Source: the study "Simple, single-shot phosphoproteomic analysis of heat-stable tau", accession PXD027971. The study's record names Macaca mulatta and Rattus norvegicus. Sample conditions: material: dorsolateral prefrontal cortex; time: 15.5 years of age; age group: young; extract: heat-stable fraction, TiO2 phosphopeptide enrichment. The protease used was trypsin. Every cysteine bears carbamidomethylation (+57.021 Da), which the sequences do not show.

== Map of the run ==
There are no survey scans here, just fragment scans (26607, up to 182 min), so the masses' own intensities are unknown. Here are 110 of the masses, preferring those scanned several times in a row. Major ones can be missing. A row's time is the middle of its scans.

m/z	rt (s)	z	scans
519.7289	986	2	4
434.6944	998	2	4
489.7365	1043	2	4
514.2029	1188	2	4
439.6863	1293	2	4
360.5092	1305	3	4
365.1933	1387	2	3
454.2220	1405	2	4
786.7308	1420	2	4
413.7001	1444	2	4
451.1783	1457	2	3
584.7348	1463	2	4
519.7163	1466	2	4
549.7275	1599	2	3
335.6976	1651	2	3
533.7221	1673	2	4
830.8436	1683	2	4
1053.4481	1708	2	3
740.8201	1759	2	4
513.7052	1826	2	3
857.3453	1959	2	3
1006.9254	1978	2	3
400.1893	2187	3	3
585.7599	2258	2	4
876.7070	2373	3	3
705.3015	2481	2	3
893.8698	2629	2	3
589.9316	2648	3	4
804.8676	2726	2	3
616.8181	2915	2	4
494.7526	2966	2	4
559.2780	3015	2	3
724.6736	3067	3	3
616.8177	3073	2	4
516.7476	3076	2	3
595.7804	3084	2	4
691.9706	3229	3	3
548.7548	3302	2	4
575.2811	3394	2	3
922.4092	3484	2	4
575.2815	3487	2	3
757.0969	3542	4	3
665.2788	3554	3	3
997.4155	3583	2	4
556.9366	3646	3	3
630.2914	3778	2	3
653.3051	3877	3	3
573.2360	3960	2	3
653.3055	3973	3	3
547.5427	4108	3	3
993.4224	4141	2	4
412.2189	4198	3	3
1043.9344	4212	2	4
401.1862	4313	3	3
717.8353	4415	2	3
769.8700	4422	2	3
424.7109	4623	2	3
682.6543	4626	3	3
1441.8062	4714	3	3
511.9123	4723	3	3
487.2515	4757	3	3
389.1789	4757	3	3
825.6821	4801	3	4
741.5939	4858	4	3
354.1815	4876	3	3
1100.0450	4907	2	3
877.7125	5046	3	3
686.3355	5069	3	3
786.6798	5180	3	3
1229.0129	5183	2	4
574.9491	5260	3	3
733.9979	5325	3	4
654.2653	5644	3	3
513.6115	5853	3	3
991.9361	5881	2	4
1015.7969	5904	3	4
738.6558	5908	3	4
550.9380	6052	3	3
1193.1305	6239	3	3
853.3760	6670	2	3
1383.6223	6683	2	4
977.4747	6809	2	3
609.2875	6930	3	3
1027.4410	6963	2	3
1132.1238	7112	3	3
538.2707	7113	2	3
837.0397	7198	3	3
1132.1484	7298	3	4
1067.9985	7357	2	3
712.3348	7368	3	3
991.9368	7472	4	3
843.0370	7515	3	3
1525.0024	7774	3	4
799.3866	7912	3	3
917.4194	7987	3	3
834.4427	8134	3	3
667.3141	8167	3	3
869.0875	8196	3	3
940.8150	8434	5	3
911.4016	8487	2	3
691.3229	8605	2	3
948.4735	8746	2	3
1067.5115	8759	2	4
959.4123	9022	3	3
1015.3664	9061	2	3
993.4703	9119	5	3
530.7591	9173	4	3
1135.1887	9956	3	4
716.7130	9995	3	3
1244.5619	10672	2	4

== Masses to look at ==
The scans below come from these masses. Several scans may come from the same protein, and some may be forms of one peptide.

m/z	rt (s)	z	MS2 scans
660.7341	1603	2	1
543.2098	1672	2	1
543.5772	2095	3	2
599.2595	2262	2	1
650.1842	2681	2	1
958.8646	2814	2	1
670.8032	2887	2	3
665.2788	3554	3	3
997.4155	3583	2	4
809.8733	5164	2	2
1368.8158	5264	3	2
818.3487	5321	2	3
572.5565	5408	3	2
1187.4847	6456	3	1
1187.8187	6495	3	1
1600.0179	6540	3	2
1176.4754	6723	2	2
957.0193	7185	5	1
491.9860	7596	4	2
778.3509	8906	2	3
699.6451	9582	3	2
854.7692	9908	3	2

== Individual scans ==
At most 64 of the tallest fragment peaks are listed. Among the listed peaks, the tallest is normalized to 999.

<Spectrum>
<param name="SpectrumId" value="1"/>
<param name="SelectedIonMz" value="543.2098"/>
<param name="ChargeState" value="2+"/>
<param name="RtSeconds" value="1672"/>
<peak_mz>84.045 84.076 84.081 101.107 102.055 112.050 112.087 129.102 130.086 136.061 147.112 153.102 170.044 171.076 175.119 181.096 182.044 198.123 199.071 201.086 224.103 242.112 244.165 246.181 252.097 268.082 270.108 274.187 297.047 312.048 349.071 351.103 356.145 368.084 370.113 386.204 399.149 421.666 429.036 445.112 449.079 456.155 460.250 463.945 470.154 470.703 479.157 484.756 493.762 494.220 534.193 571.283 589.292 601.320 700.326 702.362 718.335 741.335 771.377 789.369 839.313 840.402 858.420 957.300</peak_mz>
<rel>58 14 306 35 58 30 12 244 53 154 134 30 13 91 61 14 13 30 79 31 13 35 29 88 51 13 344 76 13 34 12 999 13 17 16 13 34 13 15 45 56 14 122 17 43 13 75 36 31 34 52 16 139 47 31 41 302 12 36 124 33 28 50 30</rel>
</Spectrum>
Marked peaks:
ion	m/z
y1 +R	175.119
y2 +V	274.187
y4 +GE	460.250
y5 +E	589.292
y6 +E	718.335
y7 +A	789.369
b2 +S[Phospho]E	297.047
b3 +A	368.084
y3-NH3	386.204
y5-H2O	571.283
y6-H2O	700.326
b2-H3PO4	199.071
b3-H3PO4	270.108
b4-H3PO4	399.149
parent-H3PO4²⁺	494.220
imm. E-H2O	84.045
imm. E	102.055
imm. R-NH3	112.087
Likeliest peptide: S[Phospho]EAEEGEVR, almost certain
From: Erythrocyte membrane protein band 4.1 like 1 (EPB41L1, F6UAX5)

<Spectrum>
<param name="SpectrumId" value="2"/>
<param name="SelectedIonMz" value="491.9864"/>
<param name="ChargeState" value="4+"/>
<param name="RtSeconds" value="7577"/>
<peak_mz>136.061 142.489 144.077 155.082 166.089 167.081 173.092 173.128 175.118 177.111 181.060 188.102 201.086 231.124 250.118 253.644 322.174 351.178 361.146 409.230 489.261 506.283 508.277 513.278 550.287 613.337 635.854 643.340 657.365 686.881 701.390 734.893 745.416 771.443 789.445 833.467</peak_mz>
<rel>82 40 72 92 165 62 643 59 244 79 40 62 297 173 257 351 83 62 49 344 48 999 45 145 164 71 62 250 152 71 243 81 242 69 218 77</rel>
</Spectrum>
Marked peaks:
ion	m/z
y1 +R	175.118
y3 +PH	409.230
y4 +P	506.283
y4²⁺	253.644
y5 +H	643.340
y5²⁺	322.174
y6 +K	771.443
y10²⁺	635.854
b2 +AE	201.086
y4-NH3	489.261
a2	173.092
Likeliest peptide: AEES[Phospho]PTEELKKHPPHR, highly likely
From: Erythrocyte membrane protein band 4.1 like 1 (EPB41L1, F6UAX5)

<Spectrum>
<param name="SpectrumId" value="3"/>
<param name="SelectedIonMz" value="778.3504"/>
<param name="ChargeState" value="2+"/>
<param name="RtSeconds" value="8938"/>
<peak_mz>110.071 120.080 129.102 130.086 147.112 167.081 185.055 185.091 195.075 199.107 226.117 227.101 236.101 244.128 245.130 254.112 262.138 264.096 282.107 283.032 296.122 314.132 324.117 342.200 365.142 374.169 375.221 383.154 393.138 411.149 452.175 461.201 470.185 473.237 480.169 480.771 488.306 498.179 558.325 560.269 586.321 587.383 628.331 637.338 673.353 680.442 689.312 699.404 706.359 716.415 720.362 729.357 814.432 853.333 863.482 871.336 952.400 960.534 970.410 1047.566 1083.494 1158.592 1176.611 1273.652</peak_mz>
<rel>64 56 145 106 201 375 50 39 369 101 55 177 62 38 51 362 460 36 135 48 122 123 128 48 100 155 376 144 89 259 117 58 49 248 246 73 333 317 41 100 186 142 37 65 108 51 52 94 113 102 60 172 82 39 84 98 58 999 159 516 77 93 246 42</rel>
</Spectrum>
Marked peaks:
ion	m/z
y1 +K	147.112
y2 +D	262.138
y3 +I	375.221
y4 +I	488.306
y6 +EV	716.415
y7 +F	863.482
y8 +P	960.534
y8²⁺	480.771
y9 +S	1047.566
y10 +E	1176.611
y11 +P	1273.652
y11²⁺	637.338
b2 +DS[Phospho]	283.032
y1-H2O	129.102
y1-NH3	130.086
y2-H2O	244.128
y10-H2O	1158.592
y11-H2O²⁺	628.331
b2-H3PO4	185.055
b3-H3PO4	282.107
b4-H3PO4	411.149
b5-H3PO4	498.179
b8-H3PO4	871.336
b9-H3PO4	970.410
b10-H3PO4	1083.494
parent-H3PO4²⁺	729.357
int. SP-H2O	167.081
int. SP	185.091
int. PE-CO	199.107
int. PE	227.101
int. PES-H2O	296.122
int. PES	314.132
int. EVI	342.200
int. PFE	374.169
int. ESPF	461.201
int. PFEV	473.237
int. PFEVI	586.321
int. PFEVII	699.404
imm. F	120.080
Likeliest peptide: DS[Phospho]PESPFEVIIDK, almost certain
From: Reticulon (EGK_06080, G7NCQ8)

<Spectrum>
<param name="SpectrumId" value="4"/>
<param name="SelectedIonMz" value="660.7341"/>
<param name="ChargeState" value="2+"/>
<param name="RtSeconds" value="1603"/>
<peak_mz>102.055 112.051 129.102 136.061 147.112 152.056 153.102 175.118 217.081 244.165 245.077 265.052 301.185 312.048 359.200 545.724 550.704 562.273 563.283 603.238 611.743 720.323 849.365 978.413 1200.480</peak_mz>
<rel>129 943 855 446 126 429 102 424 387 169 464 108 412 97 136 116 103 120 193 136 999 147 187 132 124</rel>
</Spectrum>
Marked peaks: no ion series assigned
Likeliest peptide: no confident match

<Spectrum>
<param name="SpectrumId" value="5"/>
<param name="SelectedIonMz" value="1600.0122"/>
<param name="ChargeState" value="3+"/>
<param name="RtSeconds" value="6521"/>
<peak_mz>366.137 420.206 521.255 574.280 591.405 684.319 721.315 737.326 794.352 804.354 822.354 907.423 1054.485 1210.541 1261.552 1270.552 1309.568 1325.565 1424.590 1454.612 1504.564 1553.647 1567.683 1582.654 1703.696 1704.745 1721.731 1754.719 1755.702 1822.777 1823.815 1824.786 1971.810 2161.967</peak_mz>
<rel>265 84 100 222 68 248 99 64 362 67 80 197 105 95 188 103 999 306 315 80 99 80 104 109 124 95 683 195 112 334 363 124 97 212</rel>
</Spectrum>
Marked peaks: no ion series assigned
Likeliest peptide: unassigned

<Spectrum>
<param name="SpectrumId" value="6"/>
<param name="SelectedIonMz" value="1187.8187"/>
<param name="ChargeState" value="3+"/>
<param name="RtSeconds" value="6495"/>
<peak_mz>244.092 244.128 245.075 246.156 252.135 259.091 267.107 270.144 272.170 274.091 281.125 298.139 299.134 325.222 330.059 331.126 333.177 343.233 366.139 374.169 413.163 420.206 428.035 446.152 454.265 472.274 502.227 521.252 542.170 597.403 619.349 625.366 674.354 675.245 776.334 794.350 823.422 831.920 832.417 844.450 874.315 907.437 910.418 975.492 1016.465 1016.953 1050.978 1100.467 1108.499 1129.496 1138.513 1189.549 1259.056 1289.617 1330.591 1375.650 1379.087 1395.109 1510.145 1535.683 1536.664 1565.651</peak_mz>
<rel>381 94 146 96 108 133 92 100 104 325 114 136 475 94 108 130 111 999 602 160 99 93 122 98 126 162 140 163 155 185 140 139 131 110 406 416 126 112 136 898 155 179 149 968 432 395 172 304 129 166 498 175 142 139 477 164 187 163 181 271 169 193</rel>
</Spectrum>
Marked peaks:
ion	m/z
y3 +PVK	343.233
y4 +E	472.274
y5 +F	619.349
y7 +PQ	844.450
y8 +M	975.492
y12	1375.650
y13 +C	1535.683
y16²⁺ +RGA	910.418
y18²⁺ +PD	1016.465
y25²⁺	1379.087
b7	675.245
y3-H2O	325.222
y4-H2O	454.265
y19-H3PO4²⁺	1050.978
y20-H3PO4²⁺	1108.499
b4-H2O	299.134
b9-NH3	874.315
int. QD	244.092
int. DE	245.075
int. FEP	374.169
int. SQDD	446.152
int. PQFE	502.227
Likeliest peptide: GATSQDDESGGIEDS[Phospho]PDRGACSTPDMPQFEPVK as its M+1 isotope, highly likely
From: Erythrocyte membrane protein band 4.1 like 1 (EPB41L1, F6UAX5)

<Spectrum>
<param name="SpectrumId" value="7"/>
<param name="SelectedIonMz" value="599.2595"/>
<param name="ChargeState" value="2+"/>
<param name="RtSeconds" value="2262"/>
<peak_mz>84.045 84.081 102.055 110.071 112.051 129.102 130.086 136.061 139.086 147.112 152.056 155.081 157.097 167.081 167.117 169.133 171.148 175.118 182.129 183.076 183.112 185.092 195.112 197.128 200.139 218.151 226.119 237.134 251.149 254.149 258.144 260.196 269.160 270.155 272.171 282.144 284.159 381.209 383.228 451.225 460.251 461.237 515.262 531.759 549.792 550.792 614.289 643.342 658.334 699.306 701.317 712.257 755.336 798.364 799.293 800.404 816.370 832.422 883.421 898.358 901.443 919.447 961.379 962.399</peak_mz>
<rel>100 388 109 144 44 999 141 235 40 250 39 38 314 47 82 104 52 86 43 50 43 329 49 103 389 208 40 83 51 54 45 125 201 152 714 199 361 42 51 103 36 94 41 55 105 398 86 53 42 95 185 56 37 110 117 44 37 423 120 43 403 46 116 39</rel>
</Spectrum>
Marked peaks: no ion series assigned
Likeliest peptide: unidentified

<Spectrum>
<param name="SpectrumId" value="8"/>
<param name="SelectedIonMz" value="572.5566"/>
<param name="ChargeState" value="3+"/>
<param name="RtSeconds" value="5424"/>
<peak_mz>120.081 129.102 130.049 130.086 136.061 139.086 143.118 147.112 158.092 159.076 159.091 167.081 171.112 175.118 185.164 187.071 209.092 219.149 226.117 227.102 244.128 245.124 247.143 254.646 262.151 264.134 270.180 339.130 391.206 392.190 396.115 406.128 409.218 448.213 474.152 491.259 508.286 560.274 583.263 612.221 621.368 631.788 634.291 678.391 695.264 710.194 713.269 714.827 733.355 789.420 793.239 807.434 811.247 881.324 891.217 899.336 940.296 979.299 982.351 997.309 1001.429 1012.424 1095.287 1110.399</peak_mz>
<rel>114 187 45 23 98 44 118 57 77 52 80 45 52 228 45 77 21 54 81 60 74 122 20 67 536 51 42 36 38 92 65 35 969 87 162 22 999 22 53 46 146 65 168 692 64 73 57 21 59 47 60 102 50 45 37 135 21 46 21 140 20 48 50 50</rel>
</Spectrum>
Marked peaks:
ion	m/z
y1 +R	175.118
y2 +S	262.151
y3 +F	409.218
y4 +V	508.286
y4²⁺	254.646
y5 +L	621.368
y6 +G	678.391
y7 +E	807.434
b2 +DK	244.128
b9	1095.287
y1-NH3	158.092
y2-NH3	245.124
y3-H2O	391.206
y3-NH3	392.190
y4-NH3	491.259
y7-H2O	789.420
b2-H2O	226.117
b2-NH3	227.102
b6-H3PO4	710.194
b7-H3PO4	811.247
b7-H2O	891.217
b7-H3PO4²⁺	406.128
b8-H3PO4	940.296
b9-H3PO4	997.309
b10-H3PO4	1110.399
int. GL-CO	143.118
int. EG-CO	159.076
int. GL	171.112
int. EG	187.071
int. VF-CO	219.149
int. VF	247.143
int. GLV	270.180
imm. F	120.081
Likeliest peptide: DKS[Phospho]DS[Phospho]DTEGLVFSR, highly likely
From: Erythrocyte membrane protein band 4.1 like 1 (EPB41L1, F6UAX5)

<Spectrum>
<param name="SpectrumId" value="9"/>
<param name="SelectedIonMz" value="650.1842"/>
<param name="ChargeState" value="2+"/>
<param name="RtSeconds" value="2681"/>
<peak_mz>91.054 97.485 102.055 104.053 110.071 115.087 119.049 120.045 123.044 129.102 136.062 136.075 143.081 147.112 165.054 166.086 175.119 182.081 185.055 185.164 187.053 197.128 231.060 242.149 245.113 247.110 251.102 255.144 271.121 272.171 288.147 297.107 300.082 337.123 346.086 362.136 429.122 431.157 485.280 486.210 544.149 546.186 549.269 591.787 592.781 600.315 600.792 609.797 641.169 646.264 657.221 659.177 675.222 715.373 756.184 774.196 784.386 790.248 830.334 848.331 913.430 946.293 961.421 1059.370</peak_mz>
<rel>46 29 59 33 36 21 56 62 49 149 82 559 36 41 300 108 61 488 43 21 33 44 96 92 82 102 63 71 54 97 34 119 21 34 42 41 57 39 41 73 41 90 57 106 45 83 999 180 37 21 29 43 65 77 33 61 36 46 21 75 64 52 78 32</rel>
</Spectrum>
Marked peaks:
ion	m/z
y1 +Y	182.081
y2 +D	297.107
b2 +VM[Oxidation]	247.110
b3 +D	362.136
b4-H3PO4	431.157
b5-H3PO4	546.186
b6-H3PO4	675.222
b7-H3PO4	790.248
parent-H2O²⁺	641.169
int. DDD	346.086
imm. E	102.055
imm. M	104.053
imm. Y	136.075
Likeliest peptide: VM[Oxidation]DS[Phospho]DEDDDY, almost certain
From: Programmed cell death protein 5 (PDCD5, F6S8R2)

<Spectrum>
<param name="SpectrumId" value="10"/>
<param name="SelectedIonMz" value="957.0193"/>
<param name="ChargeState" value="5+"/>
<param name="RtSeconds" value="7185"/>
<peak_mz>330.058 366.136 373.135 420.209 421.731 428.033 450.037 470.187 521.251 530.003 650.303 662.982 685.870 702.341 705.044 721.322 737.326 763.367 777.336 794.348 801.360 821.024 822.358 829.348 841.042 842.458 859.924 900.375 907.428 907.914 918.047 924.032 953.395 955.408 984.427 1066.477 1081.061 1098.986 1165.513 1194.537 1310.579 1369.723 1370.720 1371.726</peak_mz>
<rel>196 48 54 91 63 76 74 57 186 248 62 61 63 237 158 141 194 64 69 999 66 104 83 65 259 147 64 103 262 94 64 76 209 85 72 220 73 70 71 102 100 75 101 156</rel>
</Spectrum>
Marked peaks: no ion series assigned
Likeliest peptide: no confident match

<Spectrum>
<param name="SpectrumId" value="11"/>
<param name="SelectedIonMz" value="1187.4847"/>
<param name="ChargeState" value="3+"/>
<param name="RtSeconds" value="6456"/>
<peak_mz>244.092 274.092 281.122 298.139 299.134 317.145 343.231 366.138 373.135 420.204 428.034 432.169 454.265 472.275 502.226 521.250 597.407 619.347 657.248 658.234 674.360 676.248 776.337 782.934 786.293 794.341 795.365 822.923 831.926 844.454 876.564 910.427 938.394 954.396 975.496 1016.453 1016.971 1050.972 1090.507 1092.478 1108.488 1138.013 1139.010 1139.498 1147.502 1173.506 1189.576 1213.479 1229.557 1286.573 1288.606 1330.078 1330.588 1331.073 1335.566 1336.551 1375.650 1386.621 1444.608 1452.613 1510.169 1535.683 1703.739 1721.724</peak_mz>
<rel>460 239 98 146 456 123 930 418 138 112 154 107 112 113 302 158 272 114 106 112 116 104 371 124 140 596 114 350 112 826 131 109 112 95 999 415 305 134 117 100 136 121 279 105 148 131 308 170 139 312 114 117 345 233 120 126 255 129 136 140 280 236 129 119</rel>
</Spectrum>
Marked peaks:
ion	m/z
y3 +PVK	343.231
y4 +E	472.275
y5 +F	619.347
y7 +PQ	844.454
y8 +M	975.496
y9 +D	1090.507
y11 +TP	1288.606
y12 +S	1375.650
y13 +C	1535.683
y16²⁺ +RGA	910.427
y18²⁺ +PD	1016.453
y24²⁺	1335.566
b4	317.145
y4-H2O	454.265
y19-H3PO4²⁺	1050.972
y20-H3PO4²⁺	1108.488
y21-NH3²⁺	1213.479
y22-H3PO4²⁺	1229.557
y24-H3PO4²⁺	1286.573
y25-H3PO4²⁺	1330.078
b4-H2O	299.134
b7-H2O	657.248
b7-NH3	658.234
b8-H2O	786.293
int. QD	244.092
int. TSQD	432.169
int. PQFE	502.226
y25-H3PO4²⁺+i	1330.588
Likeliest peptide: GATSQDDESGGIEDS[Phospho]PDRGACSTPDMPQFEPVK, almost certain
From: Erythrocyte membrane protein band 4.1 like 1 (EPB41L1, F6UAX5)

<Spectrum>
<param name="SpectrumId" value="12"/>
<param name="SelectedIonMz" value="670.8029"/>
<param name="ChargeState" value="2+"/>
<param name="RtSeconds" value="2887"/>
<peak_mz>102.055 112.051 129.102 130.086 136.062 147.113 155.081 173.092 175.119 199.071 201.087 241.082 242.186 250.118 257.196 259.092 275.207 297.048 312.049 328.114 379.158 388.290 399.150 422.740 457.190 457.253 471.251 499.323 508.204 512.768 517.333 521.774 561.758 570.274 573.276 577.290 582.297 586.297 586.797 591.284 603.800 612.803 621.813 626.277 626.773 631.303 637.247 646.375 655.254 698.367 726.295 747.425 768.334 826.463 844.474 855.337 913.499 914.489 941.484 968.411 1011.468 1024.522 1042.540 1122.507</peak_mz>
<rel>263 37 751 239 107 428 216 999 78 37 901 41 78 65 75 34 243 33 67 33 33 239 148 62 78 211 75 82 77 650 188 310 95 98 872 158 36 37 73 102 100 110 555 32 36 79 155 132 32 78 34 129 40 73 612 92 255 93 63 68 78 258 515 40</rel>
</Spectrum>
Marked peaks:
ion	m/z
y1 +K	147.113
y2 +K	275.207
y3 +L	388.290
y4 +E	517.333
y5 +E	646.375
y6 +T	747.425
y7 +P	844.474
y7²⁺	422.740
y8 +S[Phospho]	1011.468
b2 +AE	201.087
y1-H2O	129.102
y1-NH3	130.086
y2-H2O	257.196
y4-H2O	499.323
y7-H2O	826.463
y8-H3PO4	913.499
y8-H3PO4²⁺	457.253
y9-H3PO4	1042.540
y9-H2O	1122.507
y9-H3PO4²⁺	521.774
y9-H2O²⁺	561.758
y10-H3PO4²⁺	586.297
y10-H2O²⁺	626.277
y10-NH3²⁺	626.773
b4-H3PO4	399.150
b7-H3PO4	726.295
b8-H3PO4	855.337
b9-H3PO4	968.411
a2	173.092
parent-H3PO4²⁺	621.813
int. EE-H2O	241.082
int. LK	242.186
int. EE	259.092
int. ES[Phospho]	297.048
int. PTEE	457.190
int. PTEEL	570.274
int. PTEELK	698.367
imm. E	102.055
Likeliest peptide: AEES[Phospho]PTEELKK, almost certain
From: Erythrocyte membrane protein band 4.1 like 1 (EPB41L1, F6UAX5)

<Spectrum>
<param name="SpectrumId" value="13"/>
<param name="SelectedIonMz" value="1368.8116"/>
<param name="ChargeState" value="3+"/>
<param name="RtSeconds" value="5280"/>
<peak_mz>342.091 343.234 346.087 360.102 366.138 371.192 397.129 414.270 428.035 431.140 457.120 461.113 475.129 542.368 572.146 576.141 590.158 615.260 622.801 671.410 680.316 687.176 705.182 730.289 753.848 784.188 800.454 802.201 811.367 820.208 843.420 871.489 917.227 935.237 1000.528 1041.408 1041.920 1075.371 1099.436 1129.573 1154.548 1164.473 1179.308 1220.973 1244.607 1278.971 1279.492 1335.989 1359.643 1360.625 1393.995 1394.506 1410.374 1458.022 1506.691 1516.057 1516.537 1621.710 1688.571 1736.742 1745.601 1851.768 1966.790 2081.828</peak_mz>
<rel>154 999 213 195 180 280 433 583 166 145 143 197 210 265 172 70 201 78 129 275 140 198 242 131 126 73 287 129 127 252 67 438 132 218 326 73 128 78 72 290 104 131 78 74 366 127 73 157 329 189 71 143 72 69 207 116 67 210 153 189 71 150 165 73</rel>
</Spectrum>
Marked peaks:
ion	m/z
y3 +PVK	343.234
y4 +A	414.270
y5 +K	542.368
y6 +E	671.410
y7 +E	800.454
y8 +A	871.489
y9 +E	1000.528
y10 +E	1129.573
y11 +D	1244.607
y11²⁺	622.801
y12 +D	1359.643
y12²⁺	680.316
y13 +F	1506.691
y13²⁺	753.848
y14 +D	1621.710
y14²⁺	811.367
y15 +D	1736.742
y16 +D	1851.768
y17 +D	1966.790
y18 +D	2081.828
y18²⁺	1041.408
y21²⁺ +DED	1220.973
y23²⁺ +DD	1335.989
y25²⁺ +ED	1458.022
y30²⁺	1745.601
b4	371.192
b6 +ED	615.260
b7 +D	730.289
b10 +DDD	1075.371
int. DED-H2O	342.091
int. DDD	346.087
int. DED	360.102
int. ADED	431.140
int. DDDD	461.113
int. DEDD	475.129
Likeliest peptide: LAADEDDDDDDEDDDDEDDDDDDFDDEEAEEKAPVK, highly likely
From: Nucleophosmin (NPM1, F7AWJ2)

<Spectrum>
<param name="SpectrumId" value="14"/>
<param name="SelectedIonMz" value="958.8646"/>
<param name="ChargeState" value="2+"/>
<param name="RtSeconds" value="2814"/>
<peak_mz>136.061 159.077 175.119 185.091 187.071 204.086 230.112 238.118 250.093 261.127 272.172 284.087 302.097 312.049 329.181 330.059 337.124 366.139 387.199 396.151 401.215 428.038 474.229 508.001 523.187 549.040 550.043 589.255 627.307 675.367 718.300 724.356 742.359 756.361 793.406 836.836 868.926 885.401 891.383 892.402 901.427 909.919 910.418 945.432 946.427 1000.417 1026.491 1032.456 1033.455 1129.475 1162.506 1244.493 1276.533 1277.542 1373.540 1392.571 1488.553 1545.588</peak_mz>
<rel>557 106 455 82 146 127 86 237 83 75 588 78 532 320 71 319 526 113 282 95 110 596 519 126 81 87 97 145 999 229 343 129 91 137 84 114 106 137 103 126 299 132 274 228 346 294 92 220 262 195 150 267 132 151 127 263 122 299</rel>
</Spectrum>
Marked peaks:
ion	m/z
y1 +R	175.119
y3 +PD	387.199
y4 +S	474.229
y5 +D	589.255
y6 +E	718.300
y9 +GGI	945.432
y10 +S	1032.456
y12 +DE	1276.533
b3 +GAT	230.112
y13-H2O	1373.540
y10+i	1033.455
y12+i	1277.542
Likeliest peptide: GATS[Phospho]QDDESGGIEDSPDR as its M+1 isotope, highly likely
From: Erythrocyte membrane protein band 4.1 like 1 (EPB41L1, F6UAX5)

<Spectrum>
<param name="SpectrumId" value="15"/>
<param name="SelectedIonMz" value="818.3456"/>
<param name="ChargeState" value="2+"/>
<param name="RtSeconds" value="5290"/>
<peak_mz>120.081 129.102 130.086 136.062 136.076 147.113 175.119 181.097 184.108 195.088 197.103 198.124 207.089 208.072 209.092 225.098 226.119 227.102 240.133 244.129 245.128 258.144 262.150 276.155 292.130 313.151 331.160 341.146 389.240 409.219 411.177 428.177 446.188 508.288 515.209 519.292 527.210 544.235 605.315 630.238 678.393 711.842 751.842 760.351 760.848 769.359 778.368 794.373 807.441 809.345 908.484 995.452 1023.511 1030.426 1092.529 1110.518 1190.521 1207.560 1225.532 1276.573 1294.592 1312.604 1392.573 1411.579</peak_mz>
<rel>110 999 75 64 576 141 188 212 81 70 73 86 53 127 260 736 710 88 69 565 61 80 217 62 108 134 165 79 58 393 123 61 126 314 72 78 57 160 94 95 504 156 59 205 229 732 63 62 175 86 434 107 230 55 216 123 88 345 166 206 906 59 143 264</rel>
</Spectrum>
Compared with scan 8, the neutral mass is about 79.97 Da lighter. The peaks in common include that scan's b2, y1, y2, y3, y4, y6 and y7.
Marked peaks:
ion	m/z
y1 +R	175.119
y2 +S	262.150
y3 +F	409.219
y4 +V	508.288
y6 +GL	678.393
y7 +E	807.441
y8 +T	908.484
y9 +D	1023.511
y10 +S[Phospho]	1190.521
y12 +SD	1392.573
b2 +DK	244.129
b3 +S	331.160
b4 +D	446.188
y2-NH3	245.128
y10-H3PO4	1092.529
y11-H3PO4	1207.560
y12-H3PO4	1294.592
y13-H3PO4²⁺	711.842
b2-H2O	226.119
b2-NH3	227.102
b3-H2O	313.151
b4-H2O	428.177
b5-H3PO4	515.209
b6-H3PO4	630.238
b10-H3PO4	1030.426
b12-H3PO4	1276.573
parent-H3PO4²⁺	769.359
parent-H2O²⁺	809.345
imm. F	120.081
Likeliest peptide: DKSDS[Phospho]DTEGLVFSR, almost certain
From: Erythrocyte membrane protein band 4.1 like 1 (EPB41L1, F6UAX5)

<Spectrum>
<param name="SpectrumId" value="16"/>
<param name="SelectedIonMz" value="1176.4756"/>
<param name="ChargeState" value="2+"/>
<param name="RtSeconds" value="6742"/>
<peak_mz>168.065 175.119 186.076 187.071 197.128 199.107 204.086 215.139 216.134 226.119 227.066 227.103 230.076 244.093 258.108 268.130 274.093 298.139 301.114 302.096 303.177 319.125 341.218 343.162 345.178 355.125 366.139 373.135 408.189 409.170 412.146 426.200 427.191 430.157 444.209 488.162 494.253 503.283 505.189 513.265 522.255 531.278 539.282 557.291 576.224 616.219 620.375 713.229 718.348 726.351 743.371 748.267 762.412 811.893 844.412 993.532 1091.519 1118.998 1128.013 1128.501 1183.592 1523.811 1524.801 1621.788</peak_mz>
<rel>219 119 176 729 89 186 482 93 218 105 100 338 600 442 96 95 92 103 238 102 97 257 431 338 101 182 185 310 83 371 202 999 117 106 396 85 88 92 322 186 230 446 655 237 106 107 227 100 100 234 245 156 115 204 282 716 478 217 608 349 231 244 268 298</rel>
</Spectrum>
Marked peaks: no ion series assigned
Likeliest peptide: unknown

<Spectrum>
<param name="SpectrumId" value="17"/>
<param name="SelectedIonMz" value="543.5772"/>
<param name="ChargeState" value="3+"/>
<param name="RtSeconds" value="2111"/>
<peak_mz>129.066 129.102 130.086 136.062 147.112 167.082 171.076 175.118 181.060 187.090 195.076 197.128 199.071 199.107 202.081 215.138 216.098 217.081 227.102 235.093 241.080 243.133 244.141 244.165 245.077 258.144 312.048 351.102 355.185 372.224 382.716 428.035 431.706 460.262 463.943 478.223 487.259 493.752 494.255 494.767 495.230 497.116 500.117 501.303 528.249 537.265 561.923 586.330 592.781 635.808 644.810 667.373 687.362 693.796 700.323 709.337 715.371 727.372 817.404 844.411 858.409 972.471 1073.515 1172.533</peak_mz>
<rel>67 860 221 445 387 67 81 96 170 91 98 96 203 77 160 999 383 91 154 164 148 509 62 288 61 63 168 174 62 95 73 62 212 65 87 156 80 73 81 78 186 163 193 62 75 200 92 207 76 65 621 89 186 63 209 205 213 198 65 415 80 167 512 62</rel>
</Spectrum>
Marked peaks: no ion series assigned
Likeliest peptide: none found

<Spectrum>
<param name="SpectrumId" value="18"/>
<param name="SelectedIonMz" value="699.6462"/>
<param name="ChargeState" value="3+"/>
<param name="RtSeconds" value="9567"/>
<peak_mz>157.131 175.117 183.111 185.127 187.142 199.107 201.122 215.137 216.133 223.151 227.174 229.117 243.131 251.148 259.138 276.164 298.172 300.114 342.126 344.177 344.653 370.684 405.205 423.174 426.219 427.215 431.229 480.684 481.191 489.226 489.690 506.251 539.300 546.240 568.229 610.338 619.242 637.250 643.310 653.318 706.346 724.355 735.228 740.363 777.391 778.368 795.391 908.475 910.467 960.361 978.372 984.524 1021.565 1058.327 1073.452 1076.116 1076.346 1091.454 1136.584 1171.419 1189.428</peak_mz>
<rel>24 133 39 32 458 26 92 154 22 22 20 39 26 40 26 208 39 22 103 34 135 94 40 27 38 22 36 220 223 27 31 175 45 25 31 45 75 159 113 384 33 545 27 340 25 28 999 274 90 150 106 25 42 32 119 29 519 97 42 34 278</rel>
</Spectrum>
Marked peaks:
ion	m/z
y1 +R	175.117
y2 +T	276.164
y3 +E	405.205
y4 +T	506.251
y5 +F	653.318
y6 +A	724.355
y7 +A	795.391
y8 +I	908.475
y9 +L	1021.565
y10 +D	1136.584
b2 +HI	251.148
b5 +DDS	568.229
b6 +S[Phospho]	735.228
b9 +PED	1076.346
b10 +L	1189.428
y2-NH3	259.138
y4-NH3	489.226
y6-H2O	706.346
y7-NH3	778.368
b6-H3PO4	637.250
b9-H3PO4	978.372
b9-H2O	1058.327
b9-H3PO4²⁺	489.690
b10-H3PO4	1091.454
b10-H2O	1171.419
a2	223.151
int. IA-CO	157.131
int. IA	185.127
int. ID-CO	201.122
int. LI	227.174
int. ID	229.117
int. PED	342.126
Likeliest peptide: HIDDSS[Phospho]PEDLIAAFTETR, highly likely
From: Reticulon (EGK_06080, G7NCQ8)

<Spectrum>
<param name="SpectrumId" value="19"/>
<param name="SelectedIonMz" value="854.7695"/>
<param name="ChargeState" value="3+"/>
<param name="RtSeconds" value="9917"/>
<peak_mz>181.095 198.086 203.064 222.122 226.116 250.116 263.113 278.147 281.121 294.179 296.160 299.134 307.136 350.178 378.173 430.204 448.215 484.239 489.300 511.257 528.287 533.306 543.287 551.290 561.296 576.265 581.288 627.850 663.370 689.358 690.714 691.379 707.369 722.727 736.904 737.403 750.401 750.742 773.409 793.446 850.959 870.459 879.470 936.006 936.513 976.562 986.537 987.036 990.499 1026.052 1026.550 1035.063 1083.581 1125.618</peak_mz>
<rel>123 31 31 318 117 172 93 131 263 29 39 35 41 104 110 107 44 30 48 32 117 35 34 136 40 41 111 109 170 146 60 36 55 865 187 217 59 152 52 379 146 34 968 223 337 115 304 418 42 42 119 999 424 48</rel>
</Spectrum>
Marked peaks:
ion	m/z
y5	528.287
y12²⁺	627.850
y13²⁺ +A	663.370
y14²⁺ +F	736.904
y15²⁺ +L	793.446
y16²⁺ +D	850.959
y17²⁺ +G	879.470
y18²⁺ +L	936.006
y19²⁺ +T	986.537
y20²⁺ +P	1035.063
y21²⁺ +P	1083.581
y5-NH3	511.257
y9-NH3	976.562
y17-H2O²⁺	870.459
y20-H2O²⁺	1026.052
y20-NH3²⁺	1026.550
b3-H2O	198.086
b4-H3PO4	299.134
b8-H3PO4	707.369
int. PAG	226.116
int. PPT-H2O	278.147
int. PPT	296.160
int. PTLGD	484.239
int. PPTLGD	581.288
y14²⁺+i	737.403
y18²⁺+i	936.513
y19²⁺+i	987.036
Likeliest peptide: GAST[Phospho]PPTLGDLFAGGFPVLRPAGQR, more likely than not / GAS[Phospho]TPPTLGDLFAGGFPVLRPAGQR, less likely
From: WAS/WASL interacting protein family member 3 (WIPF3, A0A1D5RB54)

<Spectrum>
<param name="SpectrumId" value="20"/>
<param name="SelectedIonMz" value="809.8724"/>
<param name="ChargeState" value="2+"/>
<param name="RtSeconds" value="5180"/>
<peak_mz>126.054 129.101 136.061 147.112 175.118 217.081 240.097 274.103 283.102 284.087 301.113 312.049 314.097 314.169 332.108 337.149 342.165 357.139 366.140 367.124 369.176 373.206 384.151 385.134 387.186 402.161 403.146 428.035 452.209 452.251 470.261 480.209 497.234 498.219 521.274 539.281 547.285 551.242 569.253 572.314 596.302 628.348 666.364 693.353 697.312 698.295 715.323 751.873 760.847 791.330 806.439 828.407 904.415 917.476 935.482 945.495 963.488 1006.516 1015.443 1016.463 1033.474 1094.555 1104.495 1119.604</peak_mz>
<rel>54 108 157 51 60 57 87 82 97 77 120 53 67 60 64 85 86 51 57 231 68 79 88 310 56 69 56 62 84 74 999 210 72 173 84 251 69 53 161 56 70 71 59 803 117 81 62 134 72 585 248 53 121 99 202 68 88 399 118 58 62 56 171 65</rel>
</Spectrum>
Marked peaks:
ion	m/z
y1 +K	147.112
y3 +PE	373.206
y4 +P	470.261
y7 +PGS[Phospho]	791.330
y8 +L	904.415
y10 +AE	1104.495
b3 +QGD	301.113
b4 +T	402.161
b7 +LAE	715.323
b8 +L	828.407
y1-H2O	129.101
y4-H2O	452.251
y5-H3PO4	539.281
y6-H3PO4	596.302
y7-H3PO4	693.353
y8-H3PO4	806.439
y9-H3PO4	935.482
y9-H2O	1015.443
y10-H3PO4	1006.516
y11-H3PO4	1119.604
b3-H2O	283.102
b3-NH3	284.087
b4-H2O	384.151
b4-NH3	385.134
b5-H2O	497.234
b5-NH3	498.219
b6-NH3	569.253
b7-H2O	697.312
b7-NH3	698.295
int. DT	217.081
int. GDT	274.103
int. LAE	314.169
int. GDTL	387.186
Likeliest peptide: QGDTLAELPGS[Phospho]PPEK, almost certain
From: Reticulon (EGK_06080, G7NCQ8)

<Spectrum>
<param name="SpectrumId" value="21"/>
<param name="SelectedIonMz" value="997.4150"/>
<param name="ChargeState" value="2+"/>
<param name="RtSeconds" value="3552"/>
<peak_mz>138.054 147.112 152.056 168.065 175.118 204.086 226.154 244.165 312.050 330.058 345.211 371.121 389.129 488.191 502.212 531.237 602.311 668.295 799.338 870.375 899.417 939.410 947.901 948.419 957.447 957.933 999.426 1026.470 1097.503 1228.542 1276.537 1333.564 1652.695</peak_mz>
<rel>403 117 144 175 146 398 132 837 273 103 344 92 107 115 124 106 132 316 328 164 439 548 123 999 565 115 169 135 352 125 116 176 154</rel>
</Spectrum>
Marked peaks:
ion	m/z
y1 +K	147.112
y2 +P	244.165
y3 +T	345.211
y6 +GAE	602.311
y9 +PEE	957.447
b5	531.237
b6 +H	668.295
b7 +M	799.338
b8 +A	870.375
y2-H2O	226.154
y10-H3PO4	1026.470
y11-H3PO4	1097.503
y12-H3PO4	1228.542
parent-H3PO4²⁺	948.419
Likeliest peptide: SKDEAHMAS[Phospho]PEEGAETPK, almost certain
From: Erythrocyte membrane protein band 4.1 like 1 (EPB41L1, F6UAX5)

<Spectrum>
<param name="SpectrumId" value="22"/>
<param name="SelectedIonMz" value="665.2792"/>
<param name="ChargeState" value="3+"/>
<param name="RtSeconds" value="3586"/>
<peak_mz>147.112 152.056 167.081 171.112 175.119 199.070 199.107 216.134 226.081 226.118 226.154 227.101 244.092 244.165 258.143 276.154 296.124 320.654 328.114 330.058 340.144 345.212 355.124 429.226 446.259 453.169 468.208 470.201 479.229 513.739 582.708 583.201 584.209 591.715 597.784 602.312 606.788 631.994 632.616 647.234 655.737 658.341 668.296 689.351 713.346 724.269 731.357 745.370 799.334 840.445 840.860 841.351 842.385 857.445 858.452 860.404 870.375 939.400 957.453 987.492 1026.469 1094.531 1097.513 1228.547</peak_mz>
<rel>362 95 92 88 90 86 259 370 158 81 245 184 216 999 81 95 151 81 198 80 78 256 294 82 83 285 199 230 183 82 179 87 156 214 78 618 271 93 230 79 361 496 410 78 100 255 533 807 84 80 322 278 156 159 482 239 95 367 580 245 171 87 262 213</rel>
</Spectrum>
Same neutral mass as scan 21, in a different charge state. The peaks in common include scan 21's b6, b7, b8, y1, y2, y3, y6 and y9.
Marked peaks:
ion	m/z
y1 +K	147.112
y2 +P	244.165
y3 +T	345.212
y6 +GAE	602.312
y7 +E	731.357
y8 +E	860.404
y9 +P	957.453
y9²⁺	479.229
b2 +SK	216.134
b6	668.296
b7 +M	799.334
b8 +A	870.375
y2-H2O	226.154
y7-H2O	713.346
y8-H2O	842.385
y10-H3PO4	1026.469
y10-H3PO4²⁺	513.739
y11-H3PO4	1097.513
y12-H3PO4	1228.547
y16-H3PO4²⁺	840.860
b2-NH3	199.107
b9-H3PO4	939.400
b9-H3PO4²⁺	470.201
parent-H3PO4³⁺	632.616
int. PE	227.101
int. AHM	340.144
int. DEAH	453.169
Likeliest peptide: SKDEAHMAS[Phospho]PEEGAETPK, almost certain
From: Erythrocyte membrane protein band 4.1 like 1 (EPB41L1, F6UAX5)

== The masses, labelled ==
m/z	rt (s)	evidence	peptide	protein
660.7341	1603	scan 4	unlabelled	-
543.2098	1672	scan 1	S[Phospho]EAEEGEVR	EPB41L1
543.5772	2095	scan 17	unlabelled	-
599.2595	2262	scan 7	unlabelled	-
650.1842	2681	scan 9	VM[Oxidation]DS[Phospho]DEDDDY	PDCD5
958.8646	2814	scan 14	GATS[Phospho]QDDESGGIEDSPDR as its M+1 isotope	EPB41L1
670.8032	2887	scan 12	AEES[Phospho]PTEELKK	EPB41L1
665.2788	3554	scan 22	SKDEAHMAS[Phospho]PEEGAETPK	EPB41L1
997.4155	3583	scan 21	SKDEAHMAS[Phospho]PEEGAETPK	EPB41L1
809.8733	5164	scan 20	QGDTLAELPGS[Phospho]PPEK	Reticulon (G7NCQ8)
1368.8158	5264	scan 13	LAADEDDDDDDEDDDDEDDDDDDFDDEEAEEKAPVK	NPM1
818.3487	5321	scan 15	DKSDS[Phospho]DTEGLVFSR	EPB41L1
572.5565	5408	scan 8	DKS[Phospho]DS[Phospho]DTEGLVFSR	EPB41L1
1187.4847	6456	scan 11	GATSQDDESGGIEDS[Phospho]PDRGACSTPDMPQFEPVK	EPB41L1
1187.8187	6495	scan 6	GATSQDDESGGIEDS[Phospho]PDRGACSTPDMPQFEPVK as its M+1 isotope	EPB41L1
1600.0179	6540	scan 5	unlabelled	-
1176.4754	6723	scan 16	unlabelled	-
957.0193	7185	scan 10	unlabelled	-
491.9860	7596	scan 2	AEES[Phospho]PTEELKKHPPHR	EPB41L1
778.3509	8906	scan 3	DS[Phospho]PESPFEVIIDK	Reticulon (G7NCQ8)
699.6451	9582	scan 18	HIDDSS[Phospho]PEDLIAAFTETR	Reticulon (G7NCQ8)
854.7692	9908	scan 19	GAST[Phospho]PPTLGDLFAGGFPVLRPAGQR (site uncertain)	WIPF3

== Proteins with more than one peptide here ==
- Scans 1, 2, 6, 8, 11, 12, 14, 15, 21 and 22: 7 peptides of Erythrocyte membrane protein band 4.1 like 1 (EPB41L1, F6UAX5). These scans cover residues 466-474, 851-868, 923-938, 1361-1374 and 1379-1411 of its 1595 residues.
- Scans 3, 18 and 20: 3 peptides of Reticulon (EGK_06080, G7NCQ8). These scans cover residues 242-254, 443-457 and 643-660 of its 1030 residues.